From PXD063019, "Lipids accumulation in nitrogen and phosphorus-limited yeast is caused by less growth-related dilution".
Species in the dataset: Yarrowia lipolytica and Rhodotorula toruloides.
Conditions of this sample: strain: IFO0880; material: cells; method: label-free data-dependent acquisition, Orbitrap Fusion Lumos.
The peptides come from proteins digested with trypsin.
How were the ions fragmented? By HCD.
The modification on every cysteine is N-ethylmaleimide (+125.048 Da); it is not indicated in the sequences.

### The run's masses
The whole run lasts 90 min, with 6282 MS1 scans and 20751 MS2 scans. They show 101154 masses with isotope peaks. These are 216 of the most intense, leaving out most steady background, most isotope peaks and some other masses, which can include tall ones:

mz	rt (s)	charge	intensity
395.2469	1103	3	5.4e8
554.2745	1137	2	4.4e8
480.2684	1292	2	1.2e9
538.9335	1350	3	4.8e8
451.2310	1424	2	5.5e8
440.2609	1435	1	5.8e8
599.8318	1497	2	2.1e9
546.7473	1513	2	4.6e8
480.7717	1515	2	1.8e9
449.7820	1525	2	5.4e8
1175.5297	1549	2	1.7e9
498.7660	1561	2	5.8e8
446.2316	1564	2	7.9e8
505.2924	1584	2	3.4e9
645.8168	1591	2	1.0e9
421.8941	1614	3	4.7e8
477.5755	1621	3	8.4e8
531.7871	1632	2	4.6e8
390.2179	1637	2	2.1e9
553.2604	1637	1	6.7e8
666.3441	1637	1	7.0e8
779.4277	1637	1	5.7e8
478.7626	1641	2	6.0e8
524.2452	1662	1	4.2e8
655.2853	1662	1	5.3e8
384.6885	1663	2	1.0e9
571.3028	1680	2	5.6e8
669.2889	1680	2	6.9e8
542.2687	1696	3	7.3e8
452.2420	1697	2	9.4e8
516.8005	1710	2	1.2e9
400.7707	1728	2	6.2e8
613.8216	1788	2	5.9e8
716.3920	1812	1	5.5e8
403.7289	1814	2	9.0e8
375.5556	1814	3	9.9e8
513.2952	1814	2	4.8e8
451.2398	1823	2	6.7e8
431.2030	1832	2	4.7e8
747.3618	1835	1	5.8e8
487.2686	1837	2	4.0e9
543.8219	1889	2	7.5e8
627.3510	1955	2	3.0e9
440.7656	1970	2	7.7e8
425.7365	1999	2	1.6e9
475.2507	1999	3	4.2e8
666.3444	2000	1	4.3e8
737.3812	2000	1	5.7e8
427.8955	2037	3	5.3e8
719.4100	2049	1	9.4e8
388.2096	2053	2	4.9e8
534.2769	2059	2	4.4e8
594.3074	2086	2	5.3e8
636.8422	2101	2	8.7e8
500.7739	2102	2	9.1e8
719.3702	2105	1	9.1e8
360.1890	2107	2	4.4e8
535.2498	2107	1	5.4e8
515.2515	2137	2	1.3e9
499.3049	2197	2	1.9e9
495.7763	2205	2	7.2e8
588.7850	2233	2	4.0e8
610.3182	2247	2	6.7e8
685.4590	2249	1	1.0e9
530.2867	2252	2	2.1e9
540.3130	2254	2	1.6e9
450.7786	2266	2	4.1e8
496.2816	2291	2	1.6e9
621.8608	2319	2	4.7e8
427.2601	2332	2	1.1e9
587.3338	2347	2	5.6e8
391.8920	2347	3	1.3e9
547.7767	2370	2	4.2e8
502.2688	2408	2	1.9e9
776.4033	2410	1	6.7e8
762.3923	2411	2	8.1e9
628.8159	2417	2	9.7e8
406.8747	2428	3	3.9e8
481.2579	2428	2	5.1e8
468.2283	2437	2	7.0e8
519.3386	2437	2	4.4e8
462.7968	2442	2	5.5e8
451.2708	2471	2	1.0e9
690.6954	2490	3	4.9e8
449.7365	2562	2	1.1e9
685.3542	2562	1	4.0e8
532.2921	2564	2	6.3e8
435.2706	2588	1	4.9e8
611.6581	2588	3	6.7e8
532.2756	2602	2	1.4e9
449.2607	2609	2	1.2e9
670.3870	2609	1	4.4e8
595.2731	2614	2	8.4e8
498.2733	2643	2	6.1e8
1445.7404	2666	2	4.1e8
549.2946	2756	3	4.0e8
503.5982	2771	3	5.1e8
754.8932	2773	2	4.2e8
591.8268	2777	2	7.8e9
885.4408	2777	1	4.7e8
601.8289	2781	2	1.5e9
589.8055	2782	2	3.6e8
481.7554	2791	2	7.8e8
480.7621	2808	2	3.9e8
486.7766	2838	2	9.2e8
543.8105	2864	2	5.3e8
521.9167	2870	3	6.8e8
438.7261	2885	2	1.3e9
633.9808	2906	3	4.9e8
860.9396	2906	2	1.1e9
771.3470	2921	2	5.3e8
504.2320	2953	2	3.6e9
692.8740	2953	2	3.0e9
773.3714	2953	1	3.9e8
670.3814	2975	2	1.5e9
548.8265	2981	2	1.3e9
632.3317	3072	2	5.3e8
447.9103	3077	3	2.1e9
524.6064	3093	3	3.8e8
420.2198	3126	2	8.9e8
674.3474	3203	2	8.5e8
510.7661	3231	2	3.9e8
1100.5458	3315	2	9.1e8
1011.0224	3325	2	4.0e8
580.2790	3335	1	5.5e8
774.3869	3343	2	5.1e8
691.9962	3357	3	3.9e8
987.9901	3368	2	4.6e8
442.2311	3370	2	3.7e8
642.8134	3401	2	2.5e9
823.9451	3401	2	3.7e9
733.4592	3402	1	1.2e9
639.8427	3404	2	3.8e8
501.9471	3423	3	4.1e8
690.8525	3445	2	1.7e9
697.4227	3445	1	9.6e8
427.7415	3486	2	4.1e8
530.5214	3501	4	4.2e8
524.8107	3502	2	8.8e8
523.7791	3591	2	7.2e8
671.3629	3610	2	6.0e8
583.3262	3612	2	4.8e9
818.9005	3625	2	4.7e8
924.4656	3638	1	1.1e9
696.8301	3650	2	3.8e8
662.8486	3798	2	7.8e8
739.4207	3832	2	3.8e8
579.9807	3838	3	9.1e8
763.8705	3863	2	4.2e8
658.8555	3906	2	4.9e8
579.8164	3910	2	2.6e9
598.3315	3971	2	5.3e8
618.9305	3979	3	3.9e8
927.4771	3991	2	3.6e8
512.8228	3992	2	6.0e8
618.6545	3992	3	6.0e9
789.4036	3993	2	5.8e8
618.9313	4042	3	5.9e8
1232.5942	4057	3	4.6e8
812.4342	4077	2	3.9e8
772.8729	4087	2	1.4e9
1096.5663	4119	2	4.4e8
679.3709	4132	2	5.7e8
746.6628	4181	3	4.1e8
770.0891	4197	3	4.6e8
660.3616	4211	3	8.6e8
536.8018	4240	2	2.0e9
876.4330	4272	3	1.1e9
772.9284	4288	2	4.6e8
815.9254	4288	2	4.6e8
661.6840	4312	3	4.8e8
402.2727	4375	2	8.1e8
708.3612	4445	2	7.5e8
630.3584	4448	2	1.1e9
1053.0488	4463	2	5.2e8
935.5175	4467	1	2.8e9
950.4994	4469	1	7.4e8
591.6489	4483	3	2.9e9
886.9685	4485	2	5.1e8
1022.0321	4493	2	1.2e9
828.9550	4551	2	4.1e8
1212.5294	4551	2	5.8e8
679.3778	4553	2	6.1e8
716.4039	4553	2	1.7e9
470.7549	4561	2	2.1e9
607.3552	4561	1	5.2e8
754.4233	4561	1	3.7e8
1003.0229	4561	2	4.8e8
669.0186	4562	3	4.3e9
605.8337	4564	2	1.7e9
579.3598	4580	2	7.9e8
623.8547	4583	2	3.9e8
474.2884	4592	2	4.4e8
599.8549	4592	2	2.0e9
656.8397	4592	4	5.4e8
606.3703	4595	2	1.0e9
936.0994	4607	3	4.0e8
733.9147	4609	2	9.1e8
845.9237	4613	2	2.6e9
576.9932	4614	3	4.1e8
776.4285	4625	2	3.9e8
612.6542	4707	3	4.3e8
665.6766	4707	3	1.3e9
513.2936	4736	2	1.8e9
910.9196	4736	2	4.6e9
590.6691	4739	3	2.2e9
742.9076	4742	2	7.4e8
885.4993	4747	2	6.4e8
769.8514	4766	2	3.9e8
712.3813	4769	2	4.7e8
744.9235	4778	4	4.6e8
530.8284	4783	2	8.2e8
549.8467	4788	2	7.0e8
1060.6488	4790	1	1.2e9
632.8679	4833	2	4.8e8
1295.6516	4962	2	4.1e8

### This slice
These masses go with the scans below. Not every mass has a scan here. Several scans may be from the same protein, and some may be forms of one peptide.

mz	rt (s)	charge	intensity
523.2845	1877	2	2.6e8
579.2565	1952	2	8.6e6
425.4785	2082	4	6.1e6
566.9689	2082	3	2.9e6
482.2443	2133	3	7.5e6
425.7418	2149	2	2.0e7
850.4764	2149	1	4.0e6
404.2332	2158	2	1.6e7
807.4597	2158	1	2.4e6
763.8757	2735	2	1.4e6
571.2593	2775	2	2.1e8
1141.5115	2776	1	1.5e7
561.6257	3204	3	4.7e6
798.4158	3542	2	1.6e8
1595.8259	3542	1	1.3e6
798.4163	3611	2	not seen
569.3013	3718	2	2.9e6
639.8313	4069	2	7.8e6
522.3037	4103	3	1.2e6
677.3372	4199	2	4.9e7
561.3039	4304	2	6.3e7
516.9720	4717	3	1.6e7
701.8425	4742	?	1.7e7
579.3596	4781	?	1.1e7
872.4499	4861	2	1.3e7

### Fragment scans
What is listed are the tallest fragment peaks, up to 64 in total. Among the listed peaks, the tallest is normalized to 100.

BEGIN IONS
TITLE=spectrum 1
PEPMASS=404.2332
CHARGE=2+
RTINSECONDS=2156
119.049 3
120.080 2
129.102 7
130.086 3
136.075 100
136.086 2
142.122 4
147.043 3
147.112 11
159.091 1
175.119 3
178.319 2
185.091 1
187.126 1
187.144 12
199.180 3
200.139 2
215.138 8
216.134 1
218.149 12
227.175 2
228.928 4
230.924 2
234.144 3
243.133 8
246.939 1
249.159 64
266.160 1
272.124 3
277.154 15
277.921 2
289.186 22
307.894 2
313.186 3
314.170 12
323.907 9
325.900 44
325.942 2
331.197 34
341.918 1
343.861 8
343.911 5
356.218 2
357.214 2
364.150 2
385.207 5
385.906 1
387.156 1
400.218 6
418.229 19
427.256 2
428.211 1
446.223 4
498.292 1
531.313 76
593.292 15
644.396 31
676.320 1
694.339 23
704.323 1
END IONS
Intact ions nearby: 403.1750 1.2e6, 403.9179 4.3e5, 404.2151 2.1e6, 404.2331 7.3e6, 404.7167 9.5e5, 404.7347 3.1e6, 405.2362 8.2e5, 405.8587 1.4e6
Assignments:
mz,ion
129.102,y_1-18
130.086,y_1-17
136.075,imm(Y)
147.112,y_1
199.180,int(LI-28)
200.139,y_2-18
215.138,int(IE-28)
218.149,y_2
227.175,int(LI)
243.133,int(IE)
249.159,a_2
266.160,y_5(2+)
272.124,int(EAA)
277.154,b_2
289.186,y_3
314.170,int(IEA)
356.218,int(LIE)
385.207,int(IEAA)
400.218,y_4-18
418.229,y_4
427.256,int(LIEA)
531.313,y_5
644.396,y_6
Best candidate: YLIEAAK (95%)

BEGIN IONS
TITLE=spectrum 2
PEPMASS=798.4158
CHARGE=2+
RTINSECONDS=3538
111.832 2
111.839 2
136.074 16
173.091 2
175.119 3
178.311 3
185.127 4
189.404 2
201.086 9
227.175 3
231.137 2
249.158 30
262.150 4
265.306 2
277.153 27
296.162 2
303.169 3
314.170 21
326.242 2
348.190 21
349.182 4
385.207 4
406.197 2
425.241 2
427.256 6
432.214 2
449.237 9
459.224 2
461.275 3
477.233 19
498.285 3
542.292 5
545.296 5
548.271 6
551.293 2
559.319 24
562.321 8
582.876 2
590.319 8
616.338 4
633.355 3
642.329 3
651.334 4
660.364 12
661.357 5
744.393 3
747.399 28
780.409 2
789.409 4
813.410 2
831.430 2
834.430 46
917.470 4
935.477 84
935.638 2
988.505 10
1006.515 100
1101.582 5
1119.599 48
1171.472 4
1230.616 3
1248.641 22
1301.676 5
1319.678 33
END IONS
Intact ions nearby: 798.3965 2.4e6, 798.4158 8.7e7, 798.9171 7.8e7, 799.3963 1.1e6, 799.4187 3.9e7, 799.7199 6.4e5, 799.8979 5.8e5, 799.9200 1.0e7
Assignments:
mz,ion
136.074,imm(Y)
173.091,int(AT)
175.119,y_1
185.127,int(LA)
201.086,int(AE)
249.158,a_2
262.150,y_2
277.153,b_2
296.162,int(LAE-18)
314.170,int(LAE)
348.190,b_3
349.182,y_3
385.207,int(AELA)
427.256,int(LAEL)
449.237,a_4
459.224,b_4-18
477.233,b_4
542.292,y_5-17
551.293,y_11-18(2+)
559.319,y_5
562.321,a_5
590.319,b_5
633.355,a_6
651.334,y_13-18(2+)
660.364,y_6
661.357,b_6
744.393,b_7-18
747.399,y_7
789.409,p-18(2+)
831.430,b_8-18
834.430,y_8
917.470,y_9-18
935.477,y_9
988.505,y_10-18
1006.515,y_10
1101.582,y_11-18
1119.599,y_11
1248.641,y_12
1301.676,y_13-18
1319.678,y_13
Best candidate: YLAELATSSTPLSSR (99%)

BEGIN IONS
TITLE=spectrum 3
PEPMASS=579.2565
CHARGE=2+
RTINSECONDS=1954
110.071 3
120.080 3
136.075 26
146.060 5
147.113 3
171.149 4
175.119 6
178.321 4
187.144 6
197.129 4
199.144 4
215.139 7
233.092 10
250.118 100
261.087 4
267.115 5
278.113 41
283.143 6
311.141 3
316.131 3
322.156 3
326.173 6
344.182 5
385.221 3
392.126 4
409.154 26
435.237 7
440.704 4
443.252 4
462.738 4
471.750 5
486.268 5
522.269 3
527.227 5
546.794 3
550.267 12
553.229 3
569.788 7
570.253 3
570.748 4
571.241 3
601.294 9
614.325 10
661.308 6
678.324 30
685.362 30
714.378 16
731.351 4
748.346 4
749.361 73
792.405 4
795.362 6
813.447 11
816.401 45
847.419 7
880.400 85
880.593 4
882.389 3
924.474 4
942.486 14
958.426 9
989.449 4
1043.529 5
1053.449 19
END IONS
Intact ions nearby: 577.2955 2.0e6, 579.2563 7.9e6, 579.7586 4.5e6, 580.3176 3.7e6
Assignments:
mz,ion
136.075,imm(Y)
175.119,y_1
250.118,a_2
261.087,b_2-17
278.113,b_2
322.156,y_2
392.126,b_3-17
409.154,b_3
435.237,y_3
440.704,y_7(2+)
486.268,y_4-64
550.267,y_4
570.253,p-18(2+)
570.748,p-17(2+)
614.325,y_5-64
678.324,y_5
685.362,y_6-64
731.351,y_6-18
749.361,y_6
816.401,y_7-64
880.400,y_7
Best candidate: NYMAQDIM[Oxidation]R (99%)

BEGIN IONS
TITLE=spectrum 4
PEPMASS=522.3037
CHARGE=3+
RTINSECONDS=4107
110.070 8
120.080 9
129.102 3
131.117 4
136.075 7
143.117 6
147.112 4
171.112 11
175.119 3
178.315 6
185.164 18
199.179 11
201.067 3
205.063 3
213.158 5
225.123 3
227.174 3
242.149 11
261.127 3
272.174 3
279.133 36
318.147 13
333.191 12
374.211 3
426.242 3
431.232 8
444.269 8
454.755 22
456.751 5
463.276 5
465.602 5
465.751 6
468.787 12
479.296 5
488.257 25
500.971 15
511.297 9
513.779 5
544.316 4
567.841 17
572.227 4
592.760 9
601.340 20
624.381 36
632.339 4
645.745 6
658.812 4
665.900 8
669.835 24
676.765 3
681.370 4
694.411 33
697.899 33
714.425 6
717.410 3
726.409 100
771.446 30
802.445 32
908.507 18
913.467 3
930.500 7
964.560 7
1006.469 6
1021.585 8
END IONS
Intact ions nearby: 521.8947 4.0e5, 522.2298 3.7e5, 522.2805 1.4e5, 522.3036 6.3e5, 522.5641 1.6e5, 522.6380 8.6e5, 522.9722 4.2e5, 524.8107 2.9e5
Assignments:
mz,ion
110.070,imm(H)
143.117,a_2
171.112,b_2
175.119,y_1
199.179,int(IL-28)
205.063,int(GM[Oxidation])
227.174,int(IL)
261.127,int(M[Oxidation]I)
318.147,b_3
374.211,int(M[Oxidation]IL)
426.242,b_8(2+)
431.232,b_4
454.755,y_8(2+)
465.602,y_12(3+)
488.257,y_4
500.971,p-64(3+)
511.297,y_9(2+)
544.316,b_5
567.841,b_11(2+)
601.340,y_5
624.381,y_11(2+)
665.900,y_12-64(2+)
694.411,y_13-64(2+)
697.899,y_12(2+)
714.425,y_6
726.409,y_13(2+)
771.446,y_7
908.507,y_8
964.560,b_9
1021.585,y_9
Best candidate: LGM[Oxidation]ILLHGLLGQQR (99%)

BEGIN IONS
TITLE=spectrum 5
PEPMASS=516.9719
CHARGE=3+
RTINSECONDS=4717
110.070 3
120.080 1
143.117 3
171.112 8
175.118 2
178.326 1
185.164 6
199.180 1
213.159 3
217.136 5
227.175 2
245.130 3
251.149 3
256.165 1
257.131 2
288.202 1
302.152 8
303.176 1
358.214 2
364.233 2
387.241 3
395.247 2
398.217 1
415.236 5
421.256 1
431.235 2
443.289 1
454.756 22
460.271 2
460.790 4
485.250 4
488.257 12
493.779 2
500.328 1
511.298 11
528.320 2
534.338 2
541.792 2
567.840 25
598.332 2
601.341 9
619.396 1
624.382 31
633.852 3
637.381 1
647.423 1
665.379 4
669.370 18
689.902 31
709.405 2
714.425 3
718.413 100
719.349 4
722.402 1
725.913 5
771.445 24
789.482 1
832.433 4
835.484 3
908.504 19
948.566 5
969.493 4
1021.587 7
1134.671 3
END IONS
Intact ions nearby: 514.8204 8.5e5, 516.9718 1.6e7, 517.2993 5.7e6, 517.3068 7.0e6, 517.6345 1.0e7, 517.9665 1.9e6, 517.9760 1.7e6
Relative to scan 4, this peptide measures about 16.00 Da lighter. Recurring here: that scan's y_5, y_6, y_7, y_8, y_8(2+), y_9, y_9(2+) and y_11(2+). Shifted by that mass, divided by the ion's charge: scan 4's b_3 to 302.152, b_4 to 415.236, b_5 to 528.320, b_9 to 948.566, y_12(2+) to 689.902.
Assignments:
mz,ion
110.070,imm(H)
143.117,a_2
171.112,b_2
175.118,y_1
199.180,int(IL-28)
217.136,int(MI-28)
227.175,int(IL)
245.130,int(MI)
251.149,int(LH)
302.152,b_3
303.176,y_2
358.214,int(MIL)
364.233,int(LLH)
387.241,a_4
415.236,b_4
421.256,int(LLHG)
431.235,y_3
454.756,y_8(2+)
460.271,y_12(3+)
488.257,y_4
500.328,a_5
511.298,y_9(2+)
528.320,b_5
567.840,y_10(2+)
601.341,y_5
624.382,y_11(2+)
689.902,y_12(2+)
714.425,y_6
718.413,y_13(2+)
771.445,y_7
835.484,b_8
908.504,y_8
948.566,b_9
1021.587,y_9
1134.671,y_10
Best candidate: LGMILLHGLLGQQR (99%)

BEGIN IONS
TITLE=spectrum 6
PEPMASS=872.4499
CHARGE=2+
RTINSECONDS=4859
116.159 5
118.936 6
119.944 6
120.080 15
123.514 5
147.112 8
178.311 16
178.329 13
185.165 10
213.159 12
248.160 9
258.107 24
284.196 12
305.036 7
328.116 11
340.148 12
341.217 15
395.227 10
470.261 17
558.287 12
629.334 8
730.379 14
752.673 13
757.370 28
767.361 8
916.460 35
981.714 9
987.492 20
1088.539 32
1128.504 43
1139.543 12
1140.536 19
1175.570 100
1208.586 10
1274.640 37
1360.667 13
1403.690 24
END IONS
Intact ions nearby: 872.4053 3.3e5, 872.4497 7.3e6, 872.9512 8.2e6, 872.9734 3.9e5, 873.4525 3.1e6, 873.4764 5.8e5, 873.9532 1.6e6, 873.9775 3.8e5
Assignments:
mz,ion
120.080,imm(F)
147.112,y_1
185.165,a_2
213.159,b_2
248.160,y_2
258.107,int(QE)
341.217,b_3
395.227,y_3
470.261,b_4
558.287,y_4
629.334,y_5
730.379,y_6
757.370,y_13-18(2+)
916.460,y_7
987.492,y_8
1088.539,y_9
1175.570,y_10
1274.640,y_11
1403.690,y_12
Best candidate: VLQEVSTAWTAYFTK (99%)

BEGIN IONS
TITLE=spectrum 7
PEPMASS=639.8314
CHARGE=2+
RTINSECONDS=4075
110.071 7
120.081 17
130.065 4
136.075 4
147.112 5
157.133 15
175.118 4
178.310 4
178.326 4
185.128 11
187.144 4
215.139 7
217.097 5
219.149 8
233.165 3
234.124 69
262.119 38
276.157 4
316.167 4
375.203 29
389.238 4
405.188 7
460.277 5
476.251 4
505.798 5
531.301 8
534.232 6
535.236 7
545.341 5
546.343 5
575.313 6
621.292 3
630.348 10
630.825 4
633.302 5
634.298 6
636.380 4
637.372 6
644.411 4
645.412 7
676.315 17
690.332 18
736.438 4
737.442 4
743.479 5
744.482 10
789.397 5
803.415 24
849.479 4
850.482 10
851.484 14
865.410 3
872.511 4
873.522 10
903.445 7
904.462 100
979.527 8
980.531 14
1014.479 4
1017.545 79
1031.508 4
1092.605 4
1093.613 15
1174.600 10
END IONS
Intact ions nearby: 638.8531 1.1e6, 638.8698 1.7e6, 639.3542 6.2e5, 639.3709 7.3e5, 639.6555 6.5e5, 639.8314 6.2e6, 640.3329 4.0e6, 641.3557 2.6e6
Assignments:
mz,ion
120.081,imm(F)
147.112,y_1
157.133,int(AL-28)
185.128,int(AL)
187.144,int(IT-28)
215.139,int(IT)
234.124,a_2
262.119,b_2
276.157,y_2
375.203,b_3
389.238,y_3
460.277,y_4
476.251,b_4
630.825,p-18(2+)
690.332,y_6
803.415,y_7
904.462,y_8
1017.545,y_9
Best candidate: NFITIDDALEK (99%)

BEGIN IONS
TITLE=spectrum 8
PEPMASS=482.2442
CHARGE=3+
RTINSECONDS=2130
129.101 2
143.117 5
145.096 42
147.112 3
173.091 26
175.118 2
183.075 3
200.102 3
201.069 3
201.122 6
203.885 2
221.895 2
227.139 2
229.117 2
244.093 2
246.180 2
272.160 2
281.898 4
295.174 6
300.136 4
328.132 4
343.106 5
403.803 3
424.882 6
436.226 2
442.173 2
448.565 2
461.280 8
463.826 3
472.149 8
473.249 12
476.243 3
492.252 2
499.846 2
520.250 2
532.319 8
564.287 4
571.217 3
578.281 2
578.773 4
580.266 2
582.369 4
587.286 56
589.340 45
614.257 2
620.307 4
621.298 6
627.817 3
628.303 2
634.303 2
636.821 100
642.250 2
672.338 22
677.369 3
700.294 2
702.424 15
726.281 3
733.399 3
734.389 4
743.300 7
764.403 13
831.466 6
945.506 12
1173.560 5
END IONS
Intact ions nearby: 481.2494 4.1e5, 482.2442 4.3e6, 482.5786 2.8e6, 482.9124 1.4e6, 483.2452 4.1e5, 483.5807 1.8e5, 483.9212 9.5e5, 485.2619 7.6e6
Assignments:
mz,ion
129.101,y_1-18
145.096,a_2
147.112,y_1
173.091,b_2
244.093,int(NE)
272.160,b_3
295.174,y_6(2+)
300.136,int(VC-28)
328.132,int(VC)
343.106,int(CN)
424.882,y_11(3+)
442.173,int(VCN)
461.280,y_4
472.149,int(CNE)
476.243,p-18(3+)
532.319,y_5
571.217,int(VCNE)
578.281,y_10-18(2+)
578.773,y_10-17(2+)
587.286,y_10(2+)
589.340,y_6
614.257,b_5
627.817,y_11-18(2+)
628.303,y_11-17(2+)
636.821,y_11(2+)
672.338,y_12(2+)
702.424,y_7
743.300,b_6
831.466,y_8
945.506,y_9
1173.560,y_10
Best candidate: TAVCNELGAGTRK (99%)

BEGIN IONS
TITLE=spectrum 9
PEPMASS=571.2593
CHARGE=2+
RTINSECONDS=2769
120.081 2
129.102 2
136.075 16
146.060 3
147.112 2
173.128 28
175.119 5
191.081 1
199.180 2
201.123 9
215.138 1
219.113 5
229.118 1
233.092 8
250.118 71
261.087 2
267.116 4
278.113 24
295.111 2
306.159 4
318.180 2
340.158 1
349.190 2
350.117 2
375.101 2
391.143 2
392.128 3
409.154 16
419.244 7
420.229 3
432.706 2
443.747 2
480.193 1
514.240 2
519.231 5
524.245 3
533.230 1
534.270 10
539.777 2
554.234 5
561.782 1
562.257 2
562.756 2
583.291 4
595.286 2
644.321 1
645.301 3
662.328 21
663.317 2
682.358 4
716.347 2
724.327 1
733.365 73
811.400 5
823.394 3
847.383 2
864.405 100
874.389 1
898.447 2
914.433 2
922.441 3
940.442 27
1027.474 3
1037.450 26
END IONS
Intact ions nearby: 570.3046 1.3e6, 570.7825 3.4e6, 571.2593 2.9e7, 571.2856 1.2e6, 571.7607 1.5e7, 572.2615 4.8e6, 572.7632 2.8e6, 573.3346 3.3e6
Against scan 3, this peptide measures about 15.99 Da lighter. The peaks in common include that scan's b_2, b_3 and y_1. Shifted by that mass: scan 3's y_2 to 306.159, y_3 to 419.244, y_4 to 534.270, y_5 to 662.328, y_6 to 733.365.
Assignments:
mz,ion
136.075,imm(Y)
175.119,y_1
201.123,int(DI-28)
229.118,int(DI)
250.118,a_2
261.087,b_2-17
267.116,int(YM-28)
278.113,b_2
295.111,int(YM)
306.159,y_2
391.143,b_3-18
392.128,b_3-17
409.154,b_3
419.244,y_3
432.706,y_7(2+)
480.193,b_4
514.240,y_8(2+)
534.270,y_4
562.257,p-18(2+)
562.756,p-18(2+) iso1
644.321,y_5-18
645.301,y_5-17
662.328,y_5
733.365,y_6
847.383,y_7-17
864.405,y_7
1027.474,y_8
Best candidate: NYMAQDIMR (99%)

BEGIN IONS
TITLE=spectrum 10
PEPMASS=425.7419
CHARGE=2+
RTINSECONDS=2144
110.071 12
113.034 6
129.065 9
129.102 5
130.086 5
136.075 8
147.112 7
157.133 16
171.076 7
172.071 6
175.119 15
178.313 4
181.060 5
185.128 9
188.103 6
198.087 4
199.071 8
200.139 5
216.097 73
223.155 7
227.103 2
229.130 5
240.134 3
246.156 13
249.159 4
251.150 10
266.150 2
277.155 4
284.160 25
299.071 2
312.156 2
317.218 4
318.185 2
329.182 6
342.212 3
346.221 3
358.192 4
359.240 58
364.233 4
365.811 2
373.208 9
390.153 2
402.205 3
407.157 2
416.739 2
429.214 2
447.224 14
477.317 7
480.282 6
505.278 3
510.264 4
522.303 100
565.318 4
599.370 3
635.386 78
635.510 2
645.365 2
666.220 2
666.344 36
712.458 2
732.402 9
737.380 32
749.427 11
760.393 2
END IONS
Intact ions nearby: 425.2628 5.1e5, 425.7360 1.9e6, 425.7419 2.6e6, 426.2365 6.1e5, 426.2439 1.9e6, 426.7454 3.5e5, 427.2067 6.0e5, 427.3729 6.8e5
Assignments:
mz,ion
136.075,imm(Y)
175.119,y_1
188.103,a_2
198.087,b_2-18
199.071,b_2-17
216.097,b_2
229.130,y_2-17
246.156,y_2
249.159,int(IY-28)
277.155,int(IY)
312.156,b_3-17
329.182,b_3
342.212,y_3-17
359.240,y_3
416.739,p-18(2+)
505.278,y_4-17
522.303,y_4
635.386,y_5
732.402,y_6-17
749.427,y_6
Best candidate: TNIYLAR (99%)
Probably mixed in: LAGEYGLK, 2+, precursor 425.74. Ions: y_1 147.112, b_2 185.128, y_3 317.218, y_4 480.282, y_6 666.344, y_7 737.380

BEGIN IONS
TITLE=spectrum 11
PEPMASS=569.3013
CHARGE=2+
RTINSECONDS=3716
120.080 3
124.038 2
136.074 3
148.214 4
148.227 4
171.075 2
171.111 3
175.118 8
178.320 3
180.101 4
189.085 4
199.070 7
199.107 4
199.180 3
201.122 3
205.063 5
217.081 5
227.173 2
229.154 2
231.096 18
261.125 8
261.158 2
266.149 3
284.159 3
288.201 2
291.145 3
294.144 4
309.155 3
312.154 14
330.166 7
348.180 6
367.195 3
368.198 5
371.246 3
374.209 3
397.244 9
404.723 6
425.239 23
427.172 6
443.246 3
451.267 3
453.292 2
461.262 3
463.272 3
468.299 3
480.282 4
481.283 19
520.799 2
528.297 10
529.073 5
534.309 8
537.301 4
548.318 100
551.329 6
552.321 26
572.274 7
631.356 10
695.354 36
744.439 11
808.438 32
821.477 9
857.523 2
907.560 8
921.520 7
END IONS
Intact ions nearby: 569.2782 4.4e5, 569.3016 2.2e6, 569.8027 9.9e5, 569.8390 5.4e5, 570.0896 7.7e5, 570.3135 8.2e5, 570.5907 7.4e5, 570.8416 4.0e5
Assignments:
mz,ion
136.074,imm(Y)
175.118,y_1
189.085,a_2
199.070,b_2-18
199.180,int(IL-28)
201.122,int(SI)
217.081,b_2
227.173,int(IL)
261.125,int(LM[Oxidation])
266.149,y_4-17(2+)
288.201,y_2
312.154,b_3-18
330.166,b_3
348.180,y_5(2+)
374.209,int(ILM[Oxidation])
404.723,y_6(2+)
425.239,b_4-18
443.246,b_4
451.267,y_3
461.262,y_7(2+)
537.301,p-64(2+)
548.318,y_4
572.274,b_5-18
631.356,y_5-64
695.354,y_5
744.439,y_6-64
808.438,y_6
857.523,y_7-64
921.520,y_7
Best candidate: ESILM[Oxidation]PYLR (65%); ESLLM[Oxidation]PYLR (35%)

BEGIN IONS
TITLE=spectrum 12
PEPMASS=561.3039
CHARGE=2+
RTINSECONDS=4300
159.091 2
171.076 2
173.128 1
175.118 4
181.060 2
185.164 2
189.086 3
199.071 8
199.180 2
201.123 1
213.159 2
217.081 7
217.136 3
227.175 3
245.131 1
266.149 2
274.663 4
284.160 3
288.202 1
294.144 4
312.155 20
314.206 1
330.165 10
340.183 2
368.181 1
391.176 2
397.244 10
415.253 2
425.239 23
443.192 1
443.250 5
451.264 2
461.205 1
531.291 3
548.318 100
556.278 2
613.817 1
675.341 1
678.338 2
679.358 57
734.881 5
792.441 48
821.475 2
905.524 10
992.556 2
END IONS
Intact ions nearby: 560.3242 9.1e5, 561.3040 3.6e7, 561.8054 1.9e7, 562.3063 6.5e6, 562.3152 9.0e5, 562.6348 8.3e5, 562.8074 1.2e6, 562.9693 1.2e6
Assignments:
mz,ion
173.128,int(SI-28)
175.118,y_1
189.086,a_2
199.071,b_2-18
199.180,int(IL-28)
201.123,int(SI)
217.081,b_2
217.136,int(LM-28)
227.175,int(IL)
245.131,int(LM)
266.149,y_4-17(2+)
274.663,y_4(2+)
288.202,y_2
312.155,b_3-18
314.206,int(SIL)
330.165,b_3
340.183,y_5(2+)
415.253,a_4
425.239,b_4-18
443.250,b_4
451.264,y_3
531.291,y_4-17
548.318,y_4
556.278,b_5-18
679.358,y_5
792.441,y_6
905.524,y_7
992.556,y_8
Best candidate: ESILMPYLR (65%); ESLLMPYLR (35%)

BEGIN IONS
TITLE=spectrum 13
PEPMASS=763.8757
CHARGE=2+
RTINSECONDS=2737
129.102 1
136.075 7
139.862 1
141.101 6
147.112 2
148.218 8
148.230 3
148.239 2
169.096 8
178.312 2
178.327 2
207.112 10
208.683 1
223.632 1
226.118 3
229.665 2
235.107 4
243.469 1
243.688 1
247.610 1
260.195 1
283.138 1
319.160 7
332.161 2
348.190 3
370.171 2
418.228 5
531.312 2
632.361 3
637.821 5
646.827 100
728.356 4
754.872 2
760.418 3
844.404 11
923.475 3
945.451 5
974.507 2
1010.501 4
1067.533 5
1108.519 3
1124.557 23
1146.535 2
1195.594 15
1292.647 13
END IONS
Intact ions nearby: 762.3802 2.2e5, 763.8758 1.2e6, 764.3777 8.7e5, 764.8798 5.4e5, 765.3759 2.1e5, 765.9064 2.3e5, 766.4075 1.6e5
Assignments:
mz,ion
129.102,y_1-18
136.075,imm(Y)
141.101,int(PA-28)
147.112,y_1
169.096,int(PA)
207.112,a_2
226.118,int(PAG)
235.107,b_2
283.138,int(PAGG)
319.160,y_3
332.161,b_3
370.171,int(PAGGS)
418.228,y_4
531.312,y_5
632.361,y_6
637.821,y_13-18(2+)
646.827,y_13(2+)
728.356,y_14(2+)
754.872,p-18(2+)
760.418,y_7
923.475,y_8
1067.533,y_10
1124.557,y_11
1195.594,y_12
1292.647,y_13
Best candidate: AYPAGGSYQTIVGDK (99%)

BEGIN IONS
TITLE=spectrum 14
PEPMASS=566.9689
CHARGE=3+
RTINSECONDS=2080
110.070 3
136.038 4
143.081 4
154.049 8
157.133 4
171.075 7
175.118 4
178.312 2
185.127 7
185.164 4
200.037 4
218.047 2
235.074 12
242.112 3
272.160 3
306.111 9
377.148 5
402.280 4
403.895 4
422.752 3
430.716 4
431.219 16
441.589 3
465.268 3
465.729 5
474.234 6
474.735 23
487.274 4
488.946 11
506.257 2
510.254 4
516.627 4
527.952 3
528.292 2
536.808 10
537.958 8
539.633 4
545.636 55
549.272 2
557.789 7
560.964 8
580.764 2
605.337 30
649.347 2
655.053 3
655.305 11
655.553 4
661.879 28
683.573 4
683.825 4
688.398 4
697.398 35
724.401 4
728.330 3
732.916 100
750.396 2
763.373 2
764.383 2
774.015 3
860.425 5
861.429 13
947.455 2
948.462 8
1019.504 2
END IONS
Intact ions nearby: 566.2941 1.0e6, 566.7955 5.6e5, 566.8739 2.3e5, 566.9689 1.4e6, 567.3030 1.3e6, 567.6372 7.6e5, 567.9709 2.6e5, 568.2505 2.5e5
Assignments:
mz,ion
110.070,imm(H)
143.081,int(AA)
157.133,int(AL-28)
171.075,b_2-64
175.118,y_1
185.127,int(AL)
235.074,b_2
242.112,b_3-64
306.111,b_3
377.148,b_4
422.752,y_7(2+)
465.268,y_12(3+)
487.274,y_8(2+)
488.946,y_13(3+)
506.257,b_9(2+)
528.292,y_9-17(2+)
536.808,y_9(2+)
537.958,y_14(3+)
545.636,p-64(3+)
560.964,p-18(3+)
605.337,y_10(2+)
661.879,y_11(2+)
688.398,y_6
697.398,y_12(2+)
724.401,y_13-17(2+)
732.916,y_13(2+)
Best candidate: SM[Oxidation]AALHVERPTTLTR (99%)

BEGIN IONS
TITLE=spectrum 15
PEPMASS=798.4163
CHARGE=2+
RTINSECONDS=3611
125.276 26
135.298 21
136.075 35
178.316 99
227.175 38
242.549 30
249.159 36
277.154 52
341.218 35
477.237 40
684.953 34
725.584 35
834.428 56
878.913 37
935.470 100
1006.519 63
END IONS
Same precursor as scan 2. Recurring here: that scan's b_2, b_4, y_8, y_9 and y_10.
Assignments:
mz,ion
136.075,imm(Y)
249.159,a_2
277.154,b_2
477.237,b_4
834.428,y_8
935.470,y_9
1006.519,y_10
Best candidate: YLAELATSSTPLSSR (90%)

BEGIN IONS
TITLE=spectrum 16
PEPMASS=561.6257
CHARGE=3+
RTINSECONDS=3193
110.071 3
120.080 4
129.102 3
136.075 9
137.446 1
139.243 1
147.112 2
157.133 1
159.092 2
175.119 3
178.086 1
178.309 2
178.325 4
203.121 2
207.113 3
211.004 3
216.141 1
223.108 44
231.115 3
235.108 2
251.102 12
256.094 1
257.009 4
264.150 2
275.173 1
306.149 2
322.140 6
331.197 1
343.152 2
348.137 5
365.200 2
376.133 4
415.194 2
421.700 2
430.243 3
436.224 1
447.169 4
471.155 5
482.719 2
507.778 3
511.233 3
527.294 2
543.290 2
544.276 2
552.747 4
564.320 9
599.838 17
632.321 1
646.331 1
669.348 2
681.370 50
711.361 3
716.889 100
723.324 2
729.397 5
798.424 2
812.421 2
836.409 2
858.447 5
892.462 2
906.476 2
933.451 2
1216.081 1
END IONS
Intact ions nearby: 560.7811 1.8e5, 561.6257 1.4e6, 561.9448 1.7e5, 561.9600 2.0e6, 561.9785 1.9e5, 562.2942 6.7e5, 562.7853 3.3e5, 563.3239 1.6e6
Assignments: no assignments
Best candidate: not identified

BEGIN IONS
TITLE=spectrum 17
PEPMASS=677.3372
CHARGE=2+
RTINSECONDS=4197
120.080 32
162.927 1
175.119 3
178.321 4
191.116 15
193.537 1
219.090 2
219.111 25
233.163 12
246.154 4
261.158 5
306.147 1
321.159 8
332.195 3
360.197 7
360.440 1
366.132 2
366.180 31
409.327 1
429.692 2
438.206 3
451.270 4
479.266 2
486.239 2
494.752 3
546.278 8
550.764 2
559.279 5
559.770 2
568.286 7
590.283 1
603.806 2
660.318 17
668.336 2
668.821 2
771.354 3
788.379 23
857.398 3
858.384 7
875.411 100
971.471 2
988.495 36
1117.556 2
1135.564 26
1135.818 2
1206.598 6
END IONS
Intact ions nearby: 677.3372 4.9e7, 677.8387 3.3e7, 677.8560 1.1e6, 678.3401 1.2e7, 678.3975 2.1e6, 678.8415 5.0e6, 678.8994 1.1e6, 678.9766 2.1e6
Assignments:
mz,ion
120.080,imm(F)
175.119,y_1
191.116,a_2
219.111,b_2
233.163,int(FL-28)
246.154,y_2
261.158,int(FL)
332.195,int(AFL)
360.197,y_3
366.180,b_3
429.692,y_7-17(2+)
438.206,y_7(2+)
451.270,a_4
479.266,b_4
486.239,y_8-17(2+)
494.752,y_8(2+)
546.278,y_4
559.279,y_9-18(2+)
559.770,y_9-17(2+)
568.286,y_9(2+)
603.806,y_10(2+)
660.318,y_5
668.336,p-18(2+)
668.821,p-17(2+)
771.354,y_6-17
788.379,y_6
857.398,y_7-18
858.384,y_7-17
875.411,y_7
971.471,y_8-17
988.495,y_8
1117.556,y_9-18
1135.564,y_9
1206.598,y_10
Best candidate: FAFLSQNWNAR (99%)

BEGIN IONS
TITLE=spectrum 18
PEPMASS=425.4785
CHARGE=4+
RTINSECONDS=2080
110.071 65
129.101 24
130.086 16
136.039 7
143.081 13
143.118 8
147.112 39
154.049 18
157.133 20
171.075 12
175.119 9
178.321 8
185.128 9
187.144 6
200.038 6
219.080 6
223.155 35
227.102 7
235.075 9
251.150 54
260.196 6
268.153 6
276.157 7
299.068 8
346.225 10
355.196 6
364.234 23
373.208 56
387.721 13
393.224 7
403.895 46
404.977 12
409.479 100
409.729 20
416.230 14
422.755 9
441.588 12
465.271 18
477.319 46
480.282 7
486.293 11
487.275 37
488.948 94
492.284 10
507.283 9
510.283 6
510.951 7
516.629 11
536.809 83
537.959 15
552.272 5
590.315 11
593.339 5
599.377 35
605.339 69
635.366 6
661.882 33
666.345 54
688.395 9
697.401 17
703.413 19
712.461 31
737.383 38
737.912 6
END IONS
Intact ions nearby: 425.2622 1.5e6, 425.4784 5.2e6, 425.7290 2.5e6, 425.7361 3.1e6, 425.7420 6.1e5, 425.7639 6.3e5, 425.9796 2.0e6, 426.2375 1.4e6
Same neutral mass as scan 14, in a different charge state and at about the same time. The peaks in common include that scan's y_8(2+), y_9(2+), y_10(2+), y_11(2+), y_12(2+), y_12(3+), y_13(3+) and y_14(3+).
Assignments:
mz,ion
110.071,imm(H)
171.075,b_2-64
175.119,y_1
235.075,b_2
393.224,int(AALH)
403.895,y_10(3+)
409.479,p-64(4+)
409.729,p-64(4+) iso1
422.755,y_7(2+)
441.588,y_11(3+)
465.271,y_12(3+)
487.275,y_8(2+)
488.948,y_13(3+)
536.809,y_9(2+)
537.959,y_14(3+)
605.339,y_10(2+)
661.882,y_11(2+)
688.395,y_6
697.401,y_12(2+)
Best candidate: SM[Oxidation]AALHVERPTTLTR (99%)

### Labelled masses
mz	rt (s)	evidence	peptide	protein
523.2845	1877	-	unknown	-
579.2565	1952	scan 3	NYMAQDIM[Oxidation]R	cysteine--tRNA ligase (A0A0K3CMW0)
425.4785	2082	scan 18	SM[Oxidation]AALHVERPTTLTR	cysteine--tRNA ligase (A0A0K3CMW0)
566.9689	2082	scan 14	SM[Oxidation]AALHVERPTTLTR	cysteine--tRNA ligase (A0A0K3CMW0)
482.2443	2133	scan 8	TAVCNELGAGTRK	Enzyme activator (A0A0K3CIA8)
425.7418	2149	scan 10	TNIYLAR	cysteine--tRNA ligase (A0A0K3CMW0)
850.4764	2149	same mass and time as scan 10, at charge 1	TNIYLAR	cysteine--tRNA ligase (A0A0K3CMW0)
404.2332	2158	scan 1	YLIEAAK	Enzyme activator (A0A0K3CIA8)
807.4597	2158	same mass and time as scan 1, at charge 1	YLIEAAK	Enzyme activator (A0A0K3CIA8)
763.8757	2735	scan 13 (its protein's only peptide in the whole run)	AYPAGGSYQTIVGDK	Enoyl reductase (ER) domain-containing protein (A0A2T0A3C5) (rests on one peptide)
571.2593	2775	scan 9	NYMAQDIMR	cysteine--tRNA ligase (A0A0K3CMW0)
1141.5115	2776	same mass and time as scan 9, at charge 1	NYMAQDIMR	cysteine--tRNA ligase (A0A0K3CMW0)
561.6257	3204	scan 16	unknown	-
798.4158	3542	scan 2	YLAELATSSTPLSSR	cysteine--tRNA ligase (A0A0K3CMW0)
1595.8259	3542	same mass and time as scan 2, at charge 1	YLAELATSSTPLSSR	cysteine--tRNA ligase (A0A0K3CMW0)
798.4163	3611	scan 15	YLAELATSSTPLSSR	cysteine--tRNA ligase (A0A0K3CMW0)
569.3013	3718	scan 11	ESILM[Oxidation]PYLR (I or L uncertain)	cysteine--tRNA ligase (A0A0K3CMW0)
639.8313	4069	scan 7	NFITIDDALEK	cysteine--tRNA ligase (A0A0K3CMW0)
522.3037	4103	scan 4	LGM[Oxidation]ILLHGLLGQQR	Enzyme activator (A0A0K3CIA8)
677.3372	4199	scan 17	FAFLSQNWNAR	cysteine--tRNA ligase (A0A0K3CMW0)
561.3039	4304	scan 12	ESILMPYLR (I or L uncertain)	cysteine--tRNA ligase (A0A0K3CMW0)
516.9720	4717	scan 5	LGMILLHGLLGQQR	Enzyme activator (A0A0K3CIA8)
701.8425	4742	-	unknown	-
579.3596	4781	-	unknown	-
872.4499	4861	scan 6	VLQEVSTAWTAYFTK	cysteine--tRNA ligase (A0A0K3CMW0)

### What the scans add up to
- Scans 1, 4, 5 and 8: 3 peptides of Enzyme activator (FGENESH: predicted gene_10.77, A0A0K3CIA8). These scans cover residues 551-557, 644-656 and 680-693 of its 928 residues.
- Scans 2, 3, 6, 7, 9, 10, 11, 12, 14, 15, 17 and 18: 8 peptides of cysteine--tRNA ligase (FGENESH: predicted gene_11.147, A0A0K3CMW0). These scans cover residues 49-57, 94-123, 242-256, 434-444, 452-462, 549-555 and 612-620 of its 779 residues.